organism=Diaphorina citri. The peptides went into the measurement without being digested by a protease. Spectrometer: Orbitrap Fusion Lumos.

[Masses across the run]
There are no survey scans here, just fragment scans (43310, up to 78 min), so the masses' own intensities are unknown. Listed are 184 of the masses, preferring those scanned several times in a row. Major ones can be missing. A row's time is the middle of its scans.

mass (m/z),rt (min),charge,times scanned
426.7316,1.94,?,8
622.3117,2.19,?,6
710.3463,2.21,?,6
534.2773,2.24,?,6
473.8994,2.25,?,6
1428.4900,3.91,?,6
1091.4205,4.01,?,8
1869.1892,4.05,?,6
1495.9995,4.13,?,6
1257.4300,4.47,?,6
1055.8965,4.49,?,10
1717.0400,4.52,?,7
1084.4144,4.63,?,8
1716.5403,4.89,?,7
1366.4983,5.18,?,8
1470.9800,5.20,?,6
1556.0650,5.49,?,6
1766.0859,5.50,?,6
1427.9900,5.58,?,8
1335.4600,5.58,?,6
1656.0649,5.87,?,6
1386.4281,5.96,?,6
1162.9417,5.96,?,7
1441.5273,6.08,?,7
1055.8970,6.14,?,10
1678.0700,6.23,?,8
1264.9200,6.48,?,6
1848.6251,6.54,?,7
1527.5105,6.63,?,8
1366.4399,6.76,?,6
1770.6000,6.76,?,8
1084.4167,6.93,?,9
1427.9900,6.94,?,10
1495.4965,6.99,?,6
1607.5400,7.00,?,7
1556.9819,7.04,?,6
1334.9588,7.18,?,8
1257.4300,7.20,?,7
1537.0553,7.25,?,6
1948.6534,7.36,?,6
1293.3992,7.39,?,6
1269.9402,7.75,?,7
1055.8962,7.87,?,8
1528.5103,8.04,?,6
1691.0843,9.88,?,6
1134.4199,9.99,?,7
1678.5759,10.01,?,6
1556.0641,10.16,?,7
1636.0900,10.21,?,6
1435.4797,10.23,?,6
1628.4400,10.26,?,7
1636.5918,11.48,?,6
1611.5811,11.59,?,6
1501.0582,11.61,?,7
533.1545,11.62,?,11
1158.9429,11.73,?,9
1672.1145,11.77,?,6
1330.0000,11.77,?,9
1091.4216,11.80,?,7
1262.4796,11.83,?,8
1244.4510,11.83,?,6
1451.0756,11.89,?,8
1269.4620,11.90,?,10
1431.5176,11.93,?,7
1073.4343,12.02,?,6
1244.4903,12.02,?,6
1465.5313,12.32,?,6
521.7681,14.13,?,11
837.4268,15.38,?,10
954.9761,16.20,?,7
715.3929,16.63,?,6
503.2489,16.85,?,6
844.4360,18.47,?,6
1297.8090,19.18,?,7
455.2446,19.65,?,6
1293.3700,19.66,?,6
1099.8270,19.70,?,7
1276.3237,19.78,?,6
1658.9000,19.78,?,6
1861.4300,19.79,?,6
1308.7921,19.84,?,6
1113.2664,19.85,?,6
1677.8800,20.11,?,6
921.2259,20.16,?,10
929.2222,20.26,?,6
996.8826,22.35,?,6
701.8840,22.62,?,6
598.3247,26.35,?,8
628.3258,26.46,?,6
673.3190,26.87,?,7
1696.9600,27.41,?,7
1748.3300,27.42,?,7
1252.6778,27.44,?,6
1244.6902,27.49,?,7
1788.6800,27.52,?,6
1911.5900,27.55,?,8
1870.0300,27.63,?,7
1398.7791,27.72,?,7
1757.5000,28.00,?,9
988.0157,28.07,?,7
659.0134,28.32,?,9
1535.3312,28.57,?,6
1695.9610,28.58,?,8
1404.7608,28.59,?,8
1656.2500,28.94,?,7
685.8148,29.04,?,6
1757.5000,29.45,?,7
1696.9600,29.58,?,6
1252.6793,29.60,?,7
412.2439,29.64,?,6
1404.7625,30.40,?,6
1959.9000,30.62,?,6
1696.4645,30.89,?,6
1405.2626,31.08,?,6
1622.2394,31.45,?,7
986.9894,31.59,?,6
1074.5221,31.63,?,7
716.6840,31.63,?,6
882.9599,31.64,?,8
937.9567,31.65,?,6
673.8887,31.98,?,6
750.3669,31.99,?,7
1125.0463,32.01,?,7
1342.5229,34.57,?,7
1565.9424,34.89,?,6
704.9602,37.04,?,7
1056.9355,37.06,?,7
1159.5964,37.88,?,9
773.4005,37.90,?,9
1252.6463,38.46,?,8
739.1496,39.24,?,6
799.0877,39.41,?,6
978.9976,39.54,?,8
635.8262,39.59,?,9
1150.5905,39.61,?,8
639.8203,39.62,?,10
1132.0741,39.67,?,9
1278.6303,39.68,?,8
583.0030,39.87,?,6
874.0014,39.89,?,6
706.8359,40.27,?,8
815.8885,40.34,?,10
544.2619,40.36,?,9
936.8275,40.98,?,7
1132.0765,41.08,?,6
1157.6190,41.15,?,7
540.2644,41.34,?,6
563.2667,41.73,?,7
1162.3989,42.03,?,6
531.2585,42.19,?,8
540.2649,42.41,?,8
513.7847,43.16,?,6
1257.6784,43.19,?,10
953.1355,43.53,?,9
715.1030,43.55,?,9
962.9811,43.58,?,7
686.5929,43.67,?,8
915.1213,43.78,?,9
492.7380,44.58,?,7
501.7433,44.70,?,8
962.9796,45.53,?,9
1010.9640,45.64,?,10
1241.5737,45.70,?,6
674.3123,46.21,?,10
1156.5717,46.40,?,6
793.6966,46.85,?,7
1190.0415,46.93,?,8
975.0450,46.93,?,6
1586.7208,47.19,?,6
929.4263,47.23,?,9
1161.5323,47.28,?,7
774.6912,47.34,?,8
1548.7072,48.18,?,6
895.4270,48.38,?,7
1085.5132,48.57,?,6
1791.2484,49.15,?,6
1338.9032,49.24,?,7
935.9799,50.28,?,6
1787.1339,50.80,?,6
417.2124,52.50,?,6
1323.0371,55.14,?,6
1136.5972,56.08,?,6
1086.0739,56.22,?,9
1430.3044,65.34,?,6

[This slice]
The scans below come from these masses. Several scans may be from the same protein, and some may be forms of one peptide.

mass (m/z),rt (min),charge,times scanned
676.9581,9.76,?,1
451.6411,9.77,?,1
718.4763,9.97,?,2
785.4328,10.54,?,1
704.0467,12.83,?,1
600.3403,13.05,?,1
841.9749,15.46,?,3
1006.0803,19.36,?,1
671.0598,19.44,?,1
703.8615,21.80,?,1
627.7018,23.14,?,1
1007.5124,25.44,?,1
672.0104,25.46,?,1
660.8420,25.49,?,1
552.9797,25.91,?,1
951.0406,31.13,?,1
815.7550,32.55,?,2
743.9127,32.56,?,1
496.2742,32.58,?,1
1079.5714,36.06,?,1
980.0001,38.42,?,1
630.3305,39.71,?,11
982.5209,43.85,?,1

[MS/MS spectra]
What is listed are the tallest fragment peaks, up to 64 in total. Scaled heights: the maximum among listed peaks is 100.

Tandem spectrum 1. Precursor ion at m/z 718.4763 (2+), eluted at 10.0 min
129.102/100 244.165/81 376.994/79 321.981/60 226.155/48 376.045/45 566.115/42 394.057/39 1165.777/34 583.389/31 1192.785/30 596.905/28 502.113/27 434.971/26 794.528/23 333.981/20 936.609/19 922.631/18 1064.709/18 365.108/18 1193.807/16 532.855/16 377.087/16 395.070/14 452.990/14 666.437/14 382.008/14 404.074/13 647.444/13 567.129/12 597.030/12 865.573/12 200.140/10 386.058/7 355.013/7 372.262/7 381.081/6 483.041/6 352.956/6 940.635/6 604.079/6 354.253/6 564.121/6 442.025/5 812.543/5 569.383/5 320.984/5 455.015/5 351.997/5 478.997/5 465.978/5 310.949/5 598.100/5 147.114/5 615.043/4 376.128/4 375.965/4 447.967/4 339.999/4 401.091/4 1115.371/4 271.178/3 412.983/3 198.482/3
Peak identities: 129.10: y1-H2O; 244.17: y2; 226.16: y2-H2O; 1165.78: y11; 583.39: y11 2+; 1192.79: b12; 596.91: b12 2+; 794.53: b8; 936.61: b10; 1064.71: b11; 532.86: b11 2+; 647.44: y12 2+; 865.57: b9; 372.26: y3; 940.64: y9; 354.25: y3-H2O; 812.54: y8; 147.11: y1; 271.18: b3
Hits:
1) AAKPKKAVAAKKPK | 99%
Source protein: Histone H1-like (LOC103518306, A0A1S3DH05)

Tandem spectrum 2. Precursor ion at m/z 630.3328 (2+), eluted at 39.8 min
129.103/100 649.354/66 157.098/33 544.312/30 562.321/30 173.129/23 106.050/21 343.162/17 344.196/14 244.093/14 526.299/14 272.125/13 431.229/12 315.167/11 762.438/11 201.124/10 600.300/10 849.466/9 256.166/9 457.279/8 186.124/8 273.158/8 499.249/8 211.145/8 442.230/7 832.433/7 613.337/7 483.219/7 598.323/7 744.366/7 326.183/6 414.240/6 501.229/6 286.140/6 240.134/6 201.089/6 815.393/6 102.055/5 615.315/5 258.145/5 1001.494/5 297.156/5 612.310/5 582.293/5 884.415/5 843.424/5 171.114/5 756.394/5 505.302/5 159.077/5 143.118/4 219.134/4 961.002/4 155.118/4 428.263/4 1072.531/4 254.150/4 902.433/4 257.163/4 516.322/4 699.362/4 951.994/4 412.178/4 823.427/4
Peak identities: 106.05: y1; 315.17: b3; 201.12: y2-H2O; 414.24: b4; 240.13: b2-H2O; 102.06: imm E; 615.32: b7; 258.15: b2; 297.16: b3-H2O; 219.13: y2
Hits:
1) KEGVSGGVGVGGGLS | 90%
Source protein: Uncharacterized protein LOC103507168 (LOC103507168, A0A3Q0INT7)

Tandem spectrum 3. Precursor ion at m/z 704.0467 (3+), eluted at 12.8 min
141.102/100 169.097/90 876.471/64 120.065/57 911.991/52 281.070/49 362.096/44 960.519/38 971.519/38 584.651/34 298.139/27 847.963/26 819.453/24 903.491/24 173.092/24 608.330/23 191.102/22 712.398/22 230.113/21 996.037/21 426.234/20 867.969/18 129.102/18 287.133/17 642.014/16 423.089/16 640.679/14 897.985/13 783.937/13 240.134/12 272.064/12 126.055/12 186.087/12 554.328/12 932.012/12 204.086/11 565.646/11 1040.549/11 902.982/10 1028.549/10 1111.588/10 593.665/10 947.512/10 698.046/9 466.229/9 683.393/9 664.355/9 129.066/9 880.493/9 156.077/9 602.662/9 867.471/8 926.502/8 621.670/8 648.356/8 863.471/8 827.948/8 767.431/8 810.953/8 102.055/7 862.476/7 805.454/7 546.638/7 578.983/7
Peak identities: 141.10: a2; 169.10: b2; 120.07: y1; 960.52: b22 2+; 971.52: y22 2+; 298.14: internal PAE; 903.49: b20 2+; 173.09: y2-H2O; 191.10: y2; 230.11: y3-H2O; 996.04: b23 2+; 426.23: internal PAEK; 867.97: b19 2+; 287.13: y4-H2O; 240.13: internal APA; 186.09: internal GGA; 554.33: internal PAEKK; 932.01: b21 2+; 698.05: prec-H2O 3+; 466.23: b5; 129.07: internal GA; 880.49: b9; 863.47: b9-NH3; 767.43: b16 2+; 810.95: b17 2+; 102.06: y1-H2O; 862.48: b9-H2O
Hits:
1) PAPAEKKSAPKKTGAASGGAGGAT | 90%
Source protein: Uncharacterized protein LOC103516824 (LOC103516824, A0A1S3DFM8)

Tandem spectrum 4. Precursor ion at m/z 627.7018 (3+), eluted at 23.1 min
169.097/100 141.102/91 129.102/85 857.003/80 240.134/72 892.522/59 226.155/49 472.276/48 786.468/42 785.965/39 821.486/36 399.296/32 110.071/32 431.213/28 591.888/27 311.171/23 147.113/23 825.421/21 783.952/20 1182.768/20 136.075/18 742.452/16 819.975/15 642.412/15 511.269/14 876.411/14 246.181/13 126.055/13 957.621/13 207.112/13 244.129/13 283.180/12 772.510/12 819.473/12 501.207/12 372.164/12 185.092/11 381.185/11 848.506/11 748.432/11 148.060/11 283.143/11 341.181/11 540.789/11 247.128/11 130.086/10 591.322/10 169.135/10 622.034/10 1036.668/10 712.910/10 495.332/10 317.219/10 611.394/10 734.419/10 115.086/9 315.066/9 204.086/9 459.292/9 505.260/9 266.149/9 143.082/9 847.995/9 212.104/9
Peak identities: 169.10: b2; 141.10: a2; 129.10: y1-H2O; 857.00: y18 2+; 240.13: b3; 892.52: y19 2+; 226.16: internal PK; 786.47: y16 2+ isotope; 785.97: y16 2+; 821.49: y17 2+; 591.89: y12 2+; 311.17: b4; 147.11: y1; 1182.77: y12; 742.45: y15 2+; 642.41: y13 2+; 246.18: y2; 957.62: y10; 772.51: y8; 130.09: y1-NH3; 317.22: y3; 115.09: internal AA-CO; 459.29: y5; 143.08: internal AA; 848.00: y18-H2O 2+
Hits:
1) PAAASAETPKGKGKKAAAVK | 99%
Source protein: Histone H1-like (LOC103518306, A0A1S3DH05)

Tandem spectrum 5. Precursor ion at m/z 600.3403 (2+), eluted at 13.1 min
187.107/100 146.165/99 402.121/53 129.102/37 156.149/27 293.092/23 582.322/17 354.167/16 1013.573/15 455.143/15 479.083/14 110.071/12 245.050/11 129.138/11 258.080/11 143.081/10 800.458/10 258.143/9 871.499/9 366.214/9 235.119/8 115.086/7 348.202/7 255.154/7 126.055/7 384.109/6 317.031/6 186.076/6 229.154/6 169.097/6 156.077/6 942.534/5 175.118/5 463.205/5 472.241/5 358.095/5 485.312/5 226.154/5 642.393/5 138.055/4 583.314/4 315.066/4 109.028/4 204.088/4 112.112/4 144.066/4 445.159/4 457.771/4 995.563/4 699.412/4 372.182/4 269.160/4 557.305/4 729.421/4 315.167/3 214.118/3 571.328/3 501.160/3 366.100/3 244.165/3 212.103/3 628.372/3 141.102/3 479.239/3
Peak identities: 187.11: y2; 1013.57: b12; 143.08: b2; 800.46: b9; 258.14: y3; 871.50: b10; 115.09: a2; 169.10: y2-H2O; 942.53: b11; 642.39: b7; 995.56: b12-H2O; 729.42: b8; 315.17: b4; 214.12: b3
Hits:
1) AAATKKASAAAAPA | 99%
Source protein: Histone H1-like (LOC103518306, A0A1S3DH05)

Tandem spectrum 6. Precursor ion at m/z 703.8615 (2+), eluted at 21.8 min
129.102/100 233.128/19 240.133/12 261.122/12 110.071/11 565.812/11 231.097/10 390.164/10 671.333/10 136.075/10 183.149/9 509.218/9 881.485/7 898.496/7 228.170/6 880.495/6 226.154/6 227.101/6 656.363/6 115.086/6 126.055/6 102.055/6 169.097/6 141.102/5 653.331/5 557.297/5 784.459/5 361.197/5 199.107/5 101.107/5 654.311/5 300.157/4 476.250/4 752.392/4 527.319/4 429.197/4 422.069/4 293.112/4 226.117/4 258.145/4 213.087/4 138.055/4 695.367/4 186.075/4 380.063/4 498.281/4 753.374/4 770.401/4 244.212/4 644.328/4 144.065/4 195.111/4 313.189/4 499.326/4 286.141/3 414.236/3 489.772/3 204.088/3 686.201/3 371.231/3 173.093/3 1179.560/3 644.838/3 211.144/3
Peak identities: 231.10: y2-H2O; 390.16: internal PYE; 136.08: imm Y; 509.22: y4; 881.49: b8-NH3; 898.50: b8; 228.17: b2; 880.50: b8-H2O; 656.36: b6; 102.06: y1-H2O; 784.46: b7; 101.11: a1; 300.16: internal GEI; 527.32: b5; 429.20: internal GEIE; 498.28: b9 2+; 644.33: b11 2+; 499.33: a5; 286.14: internal VGE; 414.24: b4; 489.77: b9-NH3 2+; 371.23: internal IEK; 1179.56: y10; 211.14: b2-NH3
Hits:
1) KVGEIEKNPYET | 99%
Source protein: Neprilysin-1-like (LOC103512868, A0A3Q0J0M1)

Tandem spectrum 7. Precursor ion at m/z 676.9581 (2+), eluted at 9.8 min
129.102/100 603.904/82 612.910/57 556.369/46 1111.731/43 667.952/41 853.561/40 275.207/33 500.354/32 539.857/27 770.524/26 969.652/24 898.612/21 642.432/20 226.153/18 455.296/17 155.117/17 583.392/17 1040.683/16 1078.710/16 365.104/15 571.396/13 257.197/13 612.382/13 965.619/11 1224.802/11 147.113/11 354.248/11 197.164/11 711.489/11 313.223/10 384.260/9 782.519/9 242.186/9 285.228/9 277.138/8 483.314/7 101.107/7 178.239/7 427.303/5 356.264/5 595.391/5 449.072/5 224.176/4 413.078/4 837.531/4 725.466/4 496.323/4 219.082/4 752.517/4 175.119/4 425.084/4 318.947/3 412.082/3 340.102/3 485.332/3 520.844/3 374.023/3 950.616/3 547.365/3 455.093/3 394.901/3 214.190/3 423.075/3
Peak identities: 129.10: y1-H2O; 603.90: b12 2+; 612.91: y12 2+; 556.37: y11 2+; 1111.73: y11; 667.95: prec-H2O 2+; 853.56: b9; 275.21: y2; 500.35: y4; 539.86: b11 2+; 770.52: y7; 969.65: y9; 898.61: y8; 642.43: y6; 226.15: internal PK; 455.30: b5; 583.39: b6; 1040.68: y10; 1078.71: b11; 571.40: y5; 257.20: y2-H2O; 1224.80: y12; 147.11: y1; 354.25: internal PKK; 711.49: b7; 313.22: b3; 384.26: b4; 782.52: b8; 242.19: b2; 285.23: a3; 101.11: a1; 427.30: a5; 356.26: a4; 595.39: b12-NH3 2+; 224.18: b2-H2O; 485.33: y9 2+; 520.84: y10 2+; 950.62: b10; 214.19: a2
Hits:
1) KIAAAKKAAPKKK | 99%
Source protein: Histone H1-like (LOC103518306, A0A1S3DH05)

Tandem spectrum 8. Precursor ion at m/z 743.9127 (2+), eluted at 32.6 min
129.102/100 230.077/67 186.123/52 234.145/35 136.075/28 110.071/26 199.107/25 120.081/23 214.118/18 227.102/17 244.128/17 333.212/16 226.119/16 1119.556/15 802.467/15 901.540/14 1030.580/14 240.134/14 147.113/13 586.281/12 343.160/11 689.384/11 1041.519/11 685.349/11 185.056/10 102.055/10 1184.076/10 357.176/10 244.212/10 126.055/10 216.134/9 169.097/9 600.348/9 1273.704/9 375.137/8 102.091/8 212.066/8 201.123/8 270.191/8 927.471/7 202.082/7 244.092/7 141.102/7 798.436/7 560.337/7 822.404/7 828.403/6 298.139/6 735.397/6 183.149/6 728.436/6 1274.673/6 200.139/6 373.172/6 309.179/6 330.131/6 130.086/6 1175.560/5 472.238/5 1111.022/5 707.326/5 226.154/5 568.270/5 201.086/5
Peak identities: 129.10: y1-H2O; 186.12: a2; 234.15: y2; 214.12: b2; 333.21: y3; 802.47: y7; 901.54: y8; 1030.58: y9; 147.11: y1; 586.28: b5; 689.38: y6; 1041.52: b9; 685.35: b6; 102.06: imm E; 357.18: internal IEN; 216.13: y2-H2O; 1273.70: y11; 927.47: b8; 798.44: b7; 560.34: y5; 735.40: prec-NH3 2+; 373.17: internal DKE; 130.09: y1-NH3; 472.24: internal VDKE; 568.27: b5-H2O
Hits:
1) NVDKEVIENIVSK | 99%
Source protein: Thioredoxin-like isoform X2 (LOC103518446, A0A1S3DH26)

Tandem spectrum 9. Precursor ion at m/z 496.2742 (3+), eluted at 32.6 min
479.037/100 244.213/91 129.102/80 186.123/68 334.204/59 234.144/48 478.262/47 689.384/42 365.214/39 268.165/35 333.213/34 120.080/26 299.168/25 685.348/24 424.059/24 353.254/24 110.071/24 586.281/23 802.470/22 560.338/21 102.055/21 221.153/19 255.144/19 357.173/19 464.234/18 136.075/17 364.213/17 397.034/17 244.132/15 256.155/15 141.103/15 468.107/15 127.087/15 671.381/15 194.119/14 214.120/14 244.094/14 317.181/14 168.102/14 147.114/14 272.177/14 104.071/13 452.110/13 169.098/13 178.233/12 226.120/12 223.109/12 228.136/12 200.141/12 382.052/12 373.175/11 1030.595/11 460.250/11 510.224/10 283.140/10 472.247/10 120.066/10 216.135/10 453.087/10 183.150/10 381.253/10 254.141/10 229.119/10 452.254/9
The same neutral mass as scan 8, in a different charge state and at about the same time. Shared peaks include that scan's b6, y1, y2, y3, y5, y6, y7 and y9.
Peak identities: 129.10: y1-H2O; 186.12: a2; 234.14: y2; 689.38: y6; 333.21: y3; 685.35: b6; 586.28: b5; 802.47: y7; 560.34: y5; 102.06: imm E; 464.23: b8 2+; 671.38: y6-H2O; 214.12: b2; 147.11: y1; 1030.60: y9; 216.14: y2-H2O
Hits:
1) NVDKEVIENIVSK | 99%
Source protein: Thioredoxin-like isoform X2 (LOC103518446, A0A1S3DH26)

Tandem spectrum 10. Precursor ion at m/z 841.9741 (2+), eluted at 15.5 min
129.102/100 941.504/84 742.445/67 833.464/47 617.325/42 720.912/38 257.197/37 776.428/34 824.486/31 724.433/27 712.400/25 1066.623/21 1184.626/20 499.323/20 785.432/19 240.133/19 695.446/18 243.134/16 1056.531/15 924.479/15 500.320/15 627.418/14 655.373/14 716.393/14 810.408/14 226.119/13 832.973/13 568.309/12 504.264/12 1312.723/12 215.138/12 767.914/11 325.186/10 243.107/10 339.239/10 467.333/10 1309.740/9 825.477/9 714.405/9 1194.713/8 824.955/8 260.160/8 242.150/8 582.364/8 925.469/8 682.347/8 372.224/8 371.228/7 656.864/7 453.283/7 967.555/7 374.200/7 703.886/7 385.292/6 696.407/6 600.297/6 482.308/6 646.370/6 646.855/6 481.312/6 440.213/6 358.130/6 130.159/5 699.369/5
Peak identities: 941.50: y8; 742.45: b6; 833.46: prec-NH3 2+; 617.33: y5; 720.91: y12 2+; 257.20: internal KK; 776.43: b13 2+; 724.43: b6-H2O; 712.40: b12 2+; 1066.62: b9; 1184.63: y10; 499.32: b4; 785.43: y13 2+; 243.13: b2; 1056.53: y9; 924.48: y8-NH3; 500.32: internal KKKD; 627.42: b5; 655.37: b11 2+; 716.39: y6; 226.12: internal PQ; 832.97: prec-H2O 2+; 568.31: internal PQVKD; 1312.72: y11; 215.14: a2; 767.91: b13-NH3 2+; 325.19: internal PQV; 243.11: internal NQ; 1309.74: b11; 1194.71: b10; 260.16: y2; 242.15: y2-H2O; 682.35: internal PQVKDN; 372.22: internal KKD; 371.23: b3; 656.86: y11 2+; 453.28: internal PQVK; 967.56: b8; 374.20: y3; 703.89: b12-NH3 2+; 385.29: internal KKK; 600.30: y5-NH3; 646.37: b11-H2O 2+; 481.31: b4-H2O; 440.21: internal DPQV; 699.37: y6-NH3
Hits:
1) LEKKKDPQVKDNQL | 99%
Source protein: Neprilysin-1-like (LOC103512868, A0A3Q0J0M1)

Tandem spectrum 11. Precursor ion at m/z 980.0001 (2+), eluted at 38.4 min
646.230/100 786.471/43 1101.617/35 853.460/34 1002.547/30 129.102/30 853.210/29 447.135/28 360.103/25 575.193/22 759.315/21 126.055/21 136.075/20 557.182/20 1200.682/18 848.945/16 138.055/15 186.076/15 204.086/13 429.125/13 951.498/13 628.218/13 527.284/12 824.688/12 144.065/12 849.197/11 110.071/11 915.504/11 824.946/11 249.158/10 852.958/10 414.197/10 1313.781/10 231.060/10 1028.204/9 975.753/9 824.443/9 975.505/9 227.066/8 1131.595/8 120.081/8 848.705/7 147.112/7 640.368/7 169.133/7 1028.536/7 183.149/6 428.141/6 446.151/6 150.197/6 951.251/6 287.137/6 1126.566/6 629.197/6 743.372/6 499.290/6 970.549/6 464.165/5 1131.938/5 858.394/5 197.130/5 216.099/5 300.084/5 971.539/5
Peak identities: 646.23: b6; 786.47: y7; 1101.62: y10; 1002.55: y9; 129.10: y1-H2O; 447.14: b4; 360.10: b3; 575.19: b5; 759.32: b7; 557.18: b5-H2O; 1200.68: y11; 429.13: b4-H2O; 628.22: b6-H2O; 527.28: internal PSTQL; 414.20: internal PSTQ; 231.06: internal DD; 227.07: b2-H2O; 147.11: y1; 640.37: internal PSTQLI; 446.15: internal DDSQ; 287.14: internal SQA; 629.20: b6-NH3; 216.10: internal SQ
Hits:
1) [Acetyl]-SDDSQALVVSEPSTQLIK | 99%
Source protein: Uncharacterized protein LOC103522103 (LOC103522103, A0A1S3DPE4)

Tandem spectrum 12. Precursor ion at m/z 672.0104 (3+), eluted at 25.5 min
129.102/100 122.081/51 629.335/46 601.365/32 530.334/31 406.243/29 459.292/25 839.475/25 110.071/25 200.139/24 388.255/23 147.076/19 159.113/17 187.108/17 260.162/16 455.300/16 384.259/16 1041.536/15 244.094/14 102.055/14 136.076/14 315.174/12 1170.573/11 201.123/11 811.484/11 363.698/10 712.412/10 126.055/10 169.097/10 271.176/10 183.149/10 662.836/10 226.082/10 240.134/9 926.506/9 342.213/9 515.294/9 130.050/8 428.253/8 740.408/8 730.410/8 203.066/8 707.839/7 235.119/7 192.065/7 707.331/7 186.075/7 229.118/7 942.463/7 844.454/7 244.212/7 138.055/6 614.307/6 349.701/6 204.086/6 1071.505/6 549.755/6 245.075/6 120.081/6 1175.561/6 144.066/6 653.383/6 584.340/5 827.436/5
Peak identities: 629.34: b6; 601.37: y6; 530.33: y5; 459.29: y4; 839.48: b8; 200.14: internal AK; 388.26: y3; 147.08: y1; 159.11: a2; 187.11: b2; 260.16: y2; 384.26: internal AAKI; 1041.54: b10; 244.09: internal EN; 102.06: imm E; 315.17: b6 2+; 1170.57: b11; 201.12: internal IS; 811.48: a8; 363.70: b7 2+; 169.10: b2-H2O; 271.18: internal AAK; 226.08: internal EN-H2O; 240.13: b3-H2O; 926.51: b9; 342.21: internal AAAK; 515.29: b5; 130.05: y1-NH3; 730.41: y7; 203.07: internal SD; 707.84: b13 2+ isotope; 707.33: b13 2+; 844.45: y8; 1071.51: y10-NH3; 245.08: internal DE; 1175.56: y11; 584.34: y6-NH3; 827.44: y8-NH3
Hits:
1) VSATRNPISDENEAAAKIQ | 99%
Source protein: IQ domain-containing protein N (LOC103518168, A0A3Q0JFN5)

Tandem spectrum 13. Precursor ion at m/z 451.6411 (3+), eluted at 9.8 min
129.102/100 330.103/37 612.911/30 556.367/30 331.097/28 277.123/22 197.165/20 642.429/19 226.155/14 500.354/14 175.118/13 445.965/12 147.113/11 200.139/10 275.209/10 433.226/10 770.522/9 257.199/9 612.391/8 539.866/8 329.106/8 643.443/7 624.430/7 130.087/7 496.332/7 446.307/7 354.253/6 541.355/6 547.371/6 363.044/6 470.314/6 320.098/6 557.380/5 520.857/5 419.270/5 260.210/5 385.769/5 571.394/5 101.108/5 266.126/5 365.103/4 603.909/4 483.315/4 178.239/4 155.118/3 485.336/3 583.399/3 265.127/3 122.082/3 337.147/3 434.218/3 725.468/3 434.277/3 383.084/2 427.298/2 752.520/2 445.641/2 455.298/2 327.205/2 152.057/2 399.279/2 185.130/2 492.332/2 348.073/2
Same neutral mass as scan 7, in a different charge state and at about the same time. Shared peaks include scan 7's y4, y5, y6, y7, y9 2+, y10 2+, y11 2+ and y12 2+.
Peak identities: 129.10: y1-H2O; 612.91: y12 2+; 556.37: y11 2+; 642.43: y6; 500.35: y4; 445.97: prec-NH3 3+; 147.11: y1; 275.21: y2; 770.52: y7; 257.20: y2-H2O; 539.87: b11 2+; 130.09: y1-NH3; 354.25: internal PKK; 520.86: y10 2+; 385.77: y7 2+; 571.39: y5; 101.11: a1; 603.91: b12 2+; 485.34: y9 2+; 583.40: b6; 445.64: prec-H2O 3+; 455.30: b5; 327.21: internal IAAA
Hits:
1) KIAAAKKAAPKKK | 99%
Source protein: Histone H1-like (LOC103518306, A0A1S3DH05)

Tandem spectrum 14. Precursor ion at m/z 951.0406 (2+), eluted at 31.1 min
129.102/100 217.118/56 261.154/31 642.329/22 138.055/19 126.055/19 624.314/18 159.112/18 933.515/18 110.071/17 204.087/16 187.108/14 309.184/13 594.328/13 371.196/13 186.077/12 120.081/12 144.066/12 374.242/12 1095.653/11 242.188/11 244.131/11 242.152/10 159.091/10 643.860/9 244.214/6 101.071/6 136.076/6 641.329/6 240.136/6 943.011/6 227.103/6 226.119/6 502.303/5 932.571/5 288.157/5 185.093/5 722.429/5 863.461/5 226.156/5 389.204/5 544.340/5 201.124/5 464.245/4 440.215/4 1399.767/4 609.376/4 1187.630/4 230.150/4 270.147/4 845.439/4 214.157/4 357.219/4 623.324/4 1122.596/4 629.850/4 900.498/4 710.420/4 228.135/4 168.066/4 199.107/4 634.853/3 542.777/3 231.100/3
Peak identities: 261.15: y2; 159.11: a2; 187.11: b2; 594.33: b12 2+; 371.20: b4-H2O; 374.24: y3; 1095.65: y10; 244.13: y2-NH3; 643.86: b13 2+; 101.07: imm Q; 502.30: y4; 288.16: b3; 863.46: b9; 389.20: b4; 1399.77: b14; 1187.63: b12; 270.15: b3-H2O; 845.44: b9-H2O; 357.22: y3-NH3; 634.85: b13-H2O 2+
Hits:
1) SVTTSTTKGPVQVLQIKN | 99%
Source protein: Uncharacterized protein LOC103522103 (LOC103522103, A0A1S3DPE4)

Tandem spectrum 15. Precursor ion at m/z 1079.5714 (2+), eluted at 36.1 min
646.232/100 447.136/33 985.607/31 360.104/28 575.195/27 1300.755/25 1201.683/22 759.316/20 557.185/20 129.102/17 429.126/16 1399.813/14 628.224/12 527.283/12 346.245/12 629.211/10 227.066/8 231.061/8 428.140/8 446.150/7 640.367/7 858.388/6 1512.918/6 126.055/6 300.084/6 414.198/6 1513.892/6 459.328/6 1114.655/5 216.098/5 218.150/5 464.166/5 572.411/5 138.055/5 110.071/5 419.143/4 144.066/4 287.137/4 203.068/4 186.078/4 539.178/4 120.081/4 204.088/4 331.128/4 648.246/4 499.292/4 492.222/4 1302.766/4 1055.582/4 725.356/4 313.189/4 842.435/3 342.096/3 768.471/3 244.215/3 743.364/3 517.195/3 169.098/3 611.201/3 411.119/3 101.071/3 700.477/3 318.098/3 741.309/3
Against scan 11, this peptide measures about 199.14 Da heavier. The peaks in common include scan 11's b3, b4, b5, b6 and b7. Moved by the same mass: that scan's y1 to 346.25 (y3 here), y7 to 985.61 (y9 here), y9 to 1201.68 (y11 here), y10 to 1300.76 (y12 here), y11 to 1399.81 (y13 here).
Peak identities: 646.23: b6; 447.14: b4; 985.61: y9; 360.10: b3; 575.20: b5; 1300.76: y12; 1201.68: y11; 759.32: b7; 557.19: b5-H2O; 129.10: y1-H2O; 429.13: b4-H2O; 1399.81: y13; 628.22: b6-H2O; 527.28: internal PSTQL; 346.25: y3; 629.21: b6-NH3; 227.07: b2-H2O; 231.06: internal DD; 446.15: internal DDSQ; 640.37: internal PSTQLI; 858.39: b8; 1512.92: y14; 414.20: internal PSTQ; 459.33: y4; 1114.66: y10; 216.10: internal SQ; 218.15: y2; 572.41: y5; 419.14: a4; 287.14: internal SQA; 203.07: internal DS; 331.13: internal DSQ; 313.19: internal QAL; 342.10: b3-H2O; 101.07: imm Q; 700.48: y6; 741.31: b7-H2O
Hits:
1) [Acetyl]-SDDSQALVVSEPSTQLIKAK | 99%
Source protein: Uncharacterized protein LOC103522103 (LOC103522103, A0A1S3DPE4)

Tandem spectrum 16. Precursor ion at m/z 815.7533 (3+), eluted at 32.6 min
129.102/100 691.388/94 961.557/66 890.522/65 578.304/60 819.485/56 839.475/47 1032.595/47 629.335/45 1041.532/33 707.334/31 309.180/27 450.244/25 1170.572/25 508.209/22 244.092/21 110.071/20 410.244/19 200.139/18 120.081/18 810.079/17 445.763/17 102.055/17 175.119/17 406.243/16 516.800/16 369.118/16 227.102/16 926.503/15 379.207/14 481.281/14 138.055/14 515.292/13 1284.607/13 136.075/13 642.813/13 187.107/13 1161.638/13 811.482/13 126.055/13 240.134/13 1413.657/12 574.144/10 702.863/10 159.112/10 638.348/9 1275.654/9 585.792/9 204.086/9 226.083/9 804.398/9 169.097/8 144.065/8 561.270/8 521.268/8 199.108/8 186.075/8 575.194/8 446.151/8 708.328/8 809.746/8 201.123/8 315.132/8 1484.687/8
Compared with scan 12, the neutral mass is about 431.23 Da heavier. Shared peaks include that scan's b2, b5, b6, b8, b9, b10, b11 and b13 2+. Moved by the same mass: scan 12's y1 to 578.30 (y5 here), y2 to 691.39 (y6 here), y3 to 819.49 (y7 here), y4 to 890.52 (y8 here), y5 to 961.56 (y9 here).
Peak identities: 691.39: y6; 961.56: y9; 890.52: y8; 578.30: y5; 819.49: y7; 839.48: b8; 1032.60: y10; 629.34: b6; 1041.53: b10; 707.33: b13 2+; 450.24: y4; 1170.57: b11; 244.09: internal EN; 410.24: y7 2+; 200.14: internal AK; 120.08: imm F; 810.08: prec-NH3 3+; 445.76: y8 2+; 102.06: imm E; 175.12: y1; 516.80: y10 2+; 926.50: b9; 379.21: y3; 481.28: y9 2+; 515.29: b5; 1284.61: b12; 642.81: b12 2+; 187.11: b2; 1161.64: y11; 811.48: a8; 240.13: b3-H2O; 1413.66: b13; 702.86: y13 2+; 159.11: a2; 638.35: y12 2+; 585.79: b11 2+; 226.08: internal EN-H2O; 169.10: b2-H2O; 561.27: y5-NH3; 521.27: b10 2+; 446.15: internal SDEN; 809.75: prec-H2O 3+; 201.12: internal IS; 315.13: internal NEA; 1484.69: b14
Hits:
1) VSATRNPISDENEAAAKIQAGFR | 99%
Source protein: IQ domain-containing protein N (LOC103518168, A0A3Q0JFN5)

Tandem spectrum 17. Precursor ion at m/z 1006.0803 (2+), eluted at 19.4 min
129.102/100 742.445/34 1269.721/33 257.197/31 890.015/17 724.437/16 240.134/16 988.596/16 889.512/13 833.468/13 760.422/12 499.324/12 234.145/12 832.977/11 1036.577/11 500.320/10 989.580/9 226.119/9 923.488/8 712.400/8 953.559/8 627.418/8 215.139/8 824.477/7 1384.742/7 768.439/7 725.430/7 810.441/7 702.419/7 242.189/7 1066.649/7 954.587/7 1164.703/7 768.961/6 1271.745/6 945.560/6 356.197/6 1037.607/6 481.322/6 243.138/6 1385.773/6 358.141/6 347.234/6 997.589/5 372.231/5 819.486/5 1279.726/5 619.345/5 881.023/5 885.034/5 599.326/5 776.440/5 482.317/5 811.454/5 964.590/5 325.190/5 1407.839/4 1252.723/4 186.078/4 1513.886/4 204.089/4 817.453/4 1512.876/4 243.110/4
Against scan 10, the neutral mass is about 328.21 Da heavier. Shared peaks include scan 10's b2, b4, b5, b6, b12 2+ and b13 2+. Moved by the same mass, divided by the ion's charge: that scan's y3 to 702.42 (y6 here), y8 to 1269.72 (y11 here), y9 to 1384.74 (y12 here), y12 2+ to 885.03 (y15 2+ here).
Peak identities: 742.45: b6; 1269.72: y11; 890.02: b15 2+ isotope; 724.44: b6-H2O; 889.51: b15 2+; 499.32: b4; 234.15: y2; 832.98: b14 2+; 500.32: internal KKKD; 712.40: b12 2+; 953.56: b16 2+; 627.42: b5; 215.14: a2; 1384.74: y12; 725.43: b6-NH3; 702.42: y6; 481.32: b4-H2O; 243.14: b2; 347.23: y3; 885.03: y15 2+; 776.44: b13 2+; 325.19: internal PQV; 817.45: y7
Hits:
1) LEKKKDPQVKDNQLLKS | 99%
Source protein: Neprilysin-1-like (LOC103512868, A0A3Q0J0M1)

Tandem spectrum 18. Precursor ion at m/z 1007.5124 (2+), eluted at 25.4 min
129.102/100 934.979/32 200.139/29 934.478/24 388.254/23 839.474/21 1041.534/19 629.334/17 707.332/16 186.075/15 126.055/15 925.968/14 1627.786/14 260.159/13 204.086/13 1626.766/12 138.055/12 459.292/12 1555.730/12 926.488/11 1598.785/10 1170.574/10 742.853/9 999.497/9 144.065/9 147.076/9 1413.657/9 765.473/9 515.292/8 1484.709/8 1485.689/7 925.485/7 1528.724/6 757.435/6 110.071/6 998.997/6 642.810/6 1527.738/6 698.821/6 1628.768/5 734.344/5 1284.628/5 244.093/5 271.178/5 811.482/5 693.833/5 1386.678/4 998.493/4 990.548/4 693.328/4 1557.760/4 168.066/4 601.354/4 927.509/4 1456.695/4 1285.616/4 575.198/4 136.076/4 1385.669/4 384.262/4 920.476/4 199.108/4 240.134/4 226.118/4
Same neutral mass as scan 12, in a different charge state and at about the same time. The peaks in common include scan 12's b8, b10, b11, b13 2+, y1, y2, y3 and y4.
Peak identities: 934.98: b18 2+ isotope; 200.14: internal AK; 934.48: b18 2+; 388.25: y3; 839.47: b8; 1041.53: b10; 629.33: b6; 707.33: b13 2+; 925.97: b18-NH3 2+; 260.16: y2; 1626.77: b16; 459.29: y4; 1555.73: b15; 1170.57: b11; 742.85: b14 2+; 999.50: prec-NH3 2+ isotope; 147.08: y1; 1413.66: b13; 515.29: b5; 1484.71: b14; 999.00: prec-NH3 2+; 642.81: b12 2+; 1527.74: a15; 698.82: b13-NH3 2+; 734.34: b14-NH3 2+; 1284.63: b12; 244.09: internal EN; 271.18: internal AAK; 811.48: a8; 1386.68: a13 isotope; 998.49: prec-H2O 2+; 1456.70: a14; 1385.67: a13; 384.26: internal AAKI; 240.13: b3-H2O
Hits:
1) VSATRNPISDENEAAAKIQ | 99%
Source protein: IQ domain-containing protein N (LOC103518168, A0A3Q0JFN5)

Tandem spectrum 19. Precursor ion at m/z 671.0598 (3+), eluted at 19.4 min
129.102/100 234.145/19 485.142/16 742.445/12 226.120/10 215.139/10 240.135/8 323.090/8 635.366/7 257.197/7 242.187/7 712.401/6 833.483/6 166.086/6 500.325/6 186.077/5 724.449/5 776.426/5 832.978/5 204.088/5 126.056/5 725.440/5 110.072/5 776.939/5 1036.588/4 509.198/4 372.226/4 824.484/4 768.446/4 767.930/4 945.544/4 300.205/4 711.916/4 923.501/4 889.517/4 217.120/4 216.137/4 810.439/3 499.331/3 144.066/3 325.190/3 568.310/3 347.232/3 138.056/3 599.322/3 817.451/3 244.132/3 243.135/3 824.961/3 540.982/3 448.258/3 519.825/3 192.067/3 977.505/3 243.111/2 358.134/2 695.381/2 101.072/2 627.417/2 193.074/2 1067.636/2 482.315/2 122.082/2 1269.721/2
The same neutral mass as scan 17, in a different charge state and at about the same time. The peaks in common include that scan's b12 2+, b13 2+, b14 2+, b15 2+, y2, y3, y7 and y11.
Peak identities: 234.15: y2; 742.45: b6; 215.14: a2; 635.37: y11 2+; 712.40: b12 2+; 833.48: b14 2+ isotope; 500.33: internal KKKD; 724.45: b6-H2O; 776.43: b13 2+; 832.98: b14 2+; 372.23: internal KKD; 767.93: b13-NH3 2+; 945.54: y8; 889.52: b15 2+; 217.12: y2-NH3; 216.14: y2-H2O; 499.33: b4; 325.19: internal PQV; 568.31: internal PQVKD; 347.23: y3; 817.45: y7; 243.14: b2; 101.07: imm Q; 627.42: b5; 1269.72: y11
Hits:
1) LEKKKDPQVKDNQLLKS | 99%
Source protein: Neprilysin-1-like (LOC103512868, A0A3Q0J0M1)

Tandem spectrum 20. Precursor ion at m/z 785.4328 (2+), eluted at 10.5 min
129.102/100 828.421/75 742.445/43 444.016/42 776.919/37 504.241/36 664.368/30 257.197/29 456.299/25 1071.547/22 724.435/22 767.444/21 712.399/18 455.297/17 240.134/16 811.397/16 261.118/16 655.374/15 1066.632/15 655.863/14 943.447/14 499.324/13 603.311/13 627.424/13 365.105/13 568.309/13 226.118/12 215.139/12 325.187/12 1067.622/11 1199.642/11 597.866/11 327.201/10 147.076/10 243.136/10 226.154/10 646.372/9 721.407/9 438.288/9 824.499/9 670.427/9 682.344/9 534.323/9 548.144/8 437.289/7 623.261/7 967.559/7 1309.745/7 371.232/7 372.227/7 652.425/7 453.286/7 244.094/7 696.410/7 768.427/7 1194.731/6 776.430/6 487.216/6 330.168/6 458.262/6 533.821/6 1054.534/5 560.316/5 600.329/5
Against scan 10, this peptide measures about 113.08 Da lighter. Shared peaks include that scan's b5, b6, b8, b9, b10, b11, b11 2+ and b12 2+. Moved by the same mass: that scan's y2 to 147.08 (y1 here), y3 to 261.12 (y2 here), y5 to 504.24 (y4 here), y6 to 603.31 (y5 here), y8 to 828.42 (y7 here).
Peak identities: 828.42: y7; 742.45: b6; 776.92: prec-NH3 2+; 504.24: y4; 664.37: y11 2+; 257.20: internal KK; 1071.55: y9; 724.44: b6-H2O; 712.40: b12 2+; 811.40: y7-NH3; 261.12: y2; 655.37: b11 2+; 1066.63: b9; 655.86: y11-NH3 2+; 943.45: y8; 499.32: b4; 603.31: y5; 627.42: b5; 568.31: internal PQVKD; 226.12: internal PQ; 215.14: a2; 325.19: internal PQV; 1199.64: y10; 597.87: b10 2+; 147.08: y1; 243.14: b2; 646.37: b11-H2O 2+; 967.56: b8; 1309.75: b11; 371.23: b3; 372.23: internal KKD; 453.29: internal PQVK; 244.09: y2-NH3; 1194.73: b10; 776.43: prec-H2O 2+; 487.22: y4-NH3; 533.82: b9 2+; 1054.53: y9-NH3; 600.33: y10 2+
Hits:
1) LEKKKDPQVKDNQ | 99%
Source protein: Neprilysin-1-like (LOC103512868, A0A3Q0J0M1)

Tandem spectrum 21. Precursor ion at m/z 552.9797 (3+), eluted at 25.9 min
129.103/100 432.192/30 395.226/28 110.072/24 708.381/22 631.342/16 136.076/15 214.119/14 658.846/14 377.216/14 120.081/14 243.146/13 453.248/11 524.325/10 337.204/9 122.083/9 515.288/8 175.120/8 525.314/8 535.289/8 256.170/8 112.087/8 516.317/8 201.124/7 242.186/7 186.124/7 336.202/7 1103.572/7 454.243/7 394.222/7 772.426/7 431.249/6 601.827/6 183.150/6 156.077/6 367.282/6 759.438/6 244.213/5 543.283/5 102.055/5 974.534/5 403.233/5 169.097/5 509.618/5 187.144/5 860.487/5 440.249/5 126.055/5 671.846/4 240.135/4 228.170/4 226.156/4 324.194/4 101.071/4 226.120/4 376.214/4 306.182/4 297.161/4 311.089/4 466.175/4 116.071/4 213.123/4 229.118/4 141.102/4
Peak identities: 708.38: y12 2+; 631.34: y5; 658.85: y11 2+; 515.29: y13 3+; 175.12: y1; 112.09: imm R-NH3; 516.32: y4; 242.19: b2; 1103.57: y9; 772.43: y13 2+; 601.83: y10 2+; 759.44: y6; 543.28: y9-H2O 2+; 102.06: imm E; 974.53: y8; 403.23: y3; 860.49: y7
Hits:
1) IKVNVENTKDIVER | 99%
Source protein: Thioredoxin-like isoform X2 (LOC103518446, A0A1S3DH26)

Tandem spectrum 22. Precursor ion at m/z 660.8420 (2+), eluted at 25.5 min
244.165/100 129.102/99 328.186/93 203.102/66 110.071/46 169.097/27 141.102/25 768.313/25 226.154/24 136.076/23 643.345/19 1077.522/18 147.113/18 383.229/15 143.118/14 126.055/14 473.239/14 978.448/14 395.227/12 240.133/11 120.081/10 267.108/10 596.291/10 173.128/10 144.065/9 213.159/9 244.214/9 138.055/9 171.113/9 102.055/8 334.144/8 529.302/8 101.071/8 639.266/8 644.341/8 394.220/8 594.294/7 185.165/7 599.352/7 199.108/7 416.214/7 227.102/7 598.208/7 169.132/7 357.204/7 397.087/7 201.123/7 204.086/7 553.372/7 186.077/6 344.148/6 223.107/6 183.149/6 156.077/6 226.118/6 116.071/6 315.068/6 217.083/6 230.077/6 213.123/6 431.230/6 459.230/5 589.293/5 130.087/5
Peak identities: 244.17: y2; 129.10: y1-H2O; 110.07: imm H; 768.31: b7; 226.15: y2-H2O; 1077.52: b10; 147.11: y1; 143.12: a2; 978.45: b9; 240.13: b3-H2O; 171.11: b2; 102.06: imm E; 639.27: b6; 553.37: y5; 130.09: y1-NH3
Hits:
1) GLSDEHEPLVPK | 99%
Source protein: Protein white (ABCG17, A0A3R5WTC8)

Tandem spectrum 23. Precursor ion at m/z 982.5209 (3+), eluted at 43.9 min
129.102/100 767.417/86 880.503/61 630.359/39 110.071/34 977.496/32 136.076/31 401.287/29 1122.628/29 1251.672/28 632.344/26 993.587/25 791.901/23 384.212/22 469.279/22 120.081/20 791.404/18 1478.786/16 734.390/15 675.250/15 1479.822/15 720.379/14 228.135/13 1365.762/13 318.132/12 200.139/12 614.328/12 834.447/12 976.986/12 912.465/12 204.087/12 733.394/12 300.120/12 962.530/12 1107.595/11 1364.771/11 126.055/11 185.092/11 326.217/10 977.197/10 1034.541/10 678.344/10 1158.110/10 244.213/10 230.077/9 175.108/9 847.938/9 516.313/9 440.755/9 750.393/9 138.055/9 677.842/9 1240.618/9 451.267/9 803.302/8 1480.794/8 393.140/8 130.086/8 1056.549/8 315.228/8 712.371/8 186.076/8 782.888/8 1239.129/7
Peak identities: 767.42: y6; 880.50: y7; 630.36: y5; 110.07: imm H; 136.08: imm Y; 401.29: y3; 1122.63: y9; 1251.67: y10; 632.34: b5; 993.59: y8; 791.90: b13 2+ isotope; 384.21: y6 2+; 469.28: b4; 791.40: b13 2+; 1478.79: y12; 734.39: b12 2+; 228.14: internal NI; 1365.76: y11 isotope; 200.14: internal NI-CO; 614.33: b5-H2O; 834.45: b7; 976.99: b16 2+; 912.47: b15 2+; 733.39: b6; 962.53: b8; 1107.60: b9-H2O; 1364.77: y11; 185.09: a2; 678.34: b11 2+ isotope; 230.08: internal DN; 847.94: b14 2+; 516.31: y4; 440.76: y7 2+; 750.39: y6-NH3; 677.84: b11 2+; 1240.62: b10; 451.27: b4-H2O; 393.14: internal YDN; 1056.55: y17 2+; 782.89: b13-NH3 2+; 1239.13: y20 2+
Hits:
1) [Gln->pyro-Glu]-QTKKYTTKYDNINLEEIIHNDRLL | 99%
Source protein: Chemosensory protein 4 (CSP4, A0A7T3R153)

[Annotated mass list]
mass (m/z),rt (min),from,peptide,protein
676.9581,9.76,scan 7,KIAAAKKAAPKKK,Histone H1-like (A0A1S3DH05)
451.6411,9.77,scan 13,KIAAAKKAAPKKK,Histone H1-like (A0A1S3DH05)
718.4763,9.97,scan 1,AAKPKKAVAAKKPK,Histone H1-like (A0A1S3DH05)
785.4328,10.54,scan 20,LEKKKDPQVKDNQ,Neprilysin-1-like (A0A3Q0J0M1)
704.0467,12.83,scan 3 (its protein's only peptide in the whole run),PAPAEKKSAPKKTGAASGGAGGAT,Uncharacterized protein LOC103516824 (A0A1S3DFM8) (rests on one peptide)
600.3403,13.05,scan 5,AAATKKASAAAAPA,Histone H1-like (A0A1S3DH05)
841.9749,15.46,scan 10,LEKKKDPQVKDNQL,Neprilysin-1-like (A0A3Q0J0M1)
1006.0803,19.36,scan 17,LEKKKDPQVKDNQLLKS,Neprilysin-1-like (A0A3Q0J0M1)
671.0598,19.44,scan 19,LEKKKDPQVKDNQLLKS,Neprilysin-1-like (A0A3Q0J0M1)
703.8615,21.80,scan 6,KVGEIEKNPYET,Neprilysin-1-like (A0A3Q0J0M1)
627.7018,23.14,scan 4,PAAASAETPKGKGKKAAAVK,Histone H1-like (A0A1S3DH05)
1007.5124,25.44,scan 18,VSATRNPISDENEAAAKIQ,IQ domain-containing protein N (A0A3Q0JFN5)
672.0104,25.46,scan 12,VSATRNPISDENEAAAKIQ,IQ domain-containing protein N (A0A3Q0JFN5)
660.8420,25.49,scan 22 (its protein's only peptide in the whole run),GLSDEHEPLVPK,ABCG17 (rests on one peptide)
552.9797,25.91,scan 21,IKVNVENTKDIVER,Thioredoxin-like isoform X2 (A0A1S3DH26)
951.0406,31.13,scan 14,SVTTSTTKGPVQVLQIKN,Uncharacterized protein LOC103522103 (A0A1S3DPE4)
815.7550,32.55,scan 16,VSATRNPISDENEAAAKIQAGFR,IQ domain-containing protein N (A0A3Q0JFN5)
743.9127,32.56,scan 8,NVDKEVIENIVSK,Thioredoxin-like isoform X2 (A0A1S3DH26)
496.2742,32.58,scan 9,NVDKEVIENIVSK,Thioredoxin-like isoform X2 (A0A1S3DH26)
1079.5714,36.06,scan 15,[Acetyl]-SDDSQALVVSEPSTQLIKAK,Uncharacterized protein LOC103522103 (A0A1S3DPE4)
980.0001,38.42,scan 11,[Acetyl]-SDDSQALVVSEPSTQLIK,Uncharacterized protein LOC103522103 (A0A1S3DPE4)
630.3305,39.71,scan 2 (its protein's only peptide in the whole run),KEGVSGGVGVGGGLS,Uncharacterized protein LOC103507168 (A0A3Q0INT7) (rests on one peptide)
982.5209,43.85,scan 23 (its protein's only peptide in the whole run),[Gln->pyro-Glu]-QTKKYTTKYDNINLEEIIHNDRLL,CSP4 (rests on one peptide)

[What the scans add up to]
- Scans 1, 4, 5, 7 and 13: 4 peptides of Histone H1-like (LOC103518306, A0A1S3DH05). These scans cover residues 12-31, 143-170 and 203-215 of its 215 residues.
- Scans 6, 10, 17, 19 and 20: 4 peptides of Neprilysin-1-like (LOC103512868, A0A3Q0J0M1). These scans cover residues 41-57 and 68-79 of its 741 residues.
- Scans 8, 9 and 21: 2 peptides of Thioredoxin-like isoform X2 (LOC103518446, A0A1S3DH26). These scans cover residues 93-106 and 130-142 of its 145 residues.
- Scans 11, 14 and 15: 3 peptides of Uncharacterized protein LOC103522103 (LOC103522103, A0A1S3DPE4). These scans cover residues 2-21 and 96-113 of its 113 residues.
- Scans 12, 16 and 18: 2 peptides of IQ domain-containing protein N (LOC103518168, A0A3Q0JFN5). These scans cover residues 2-24 of its 109 residues.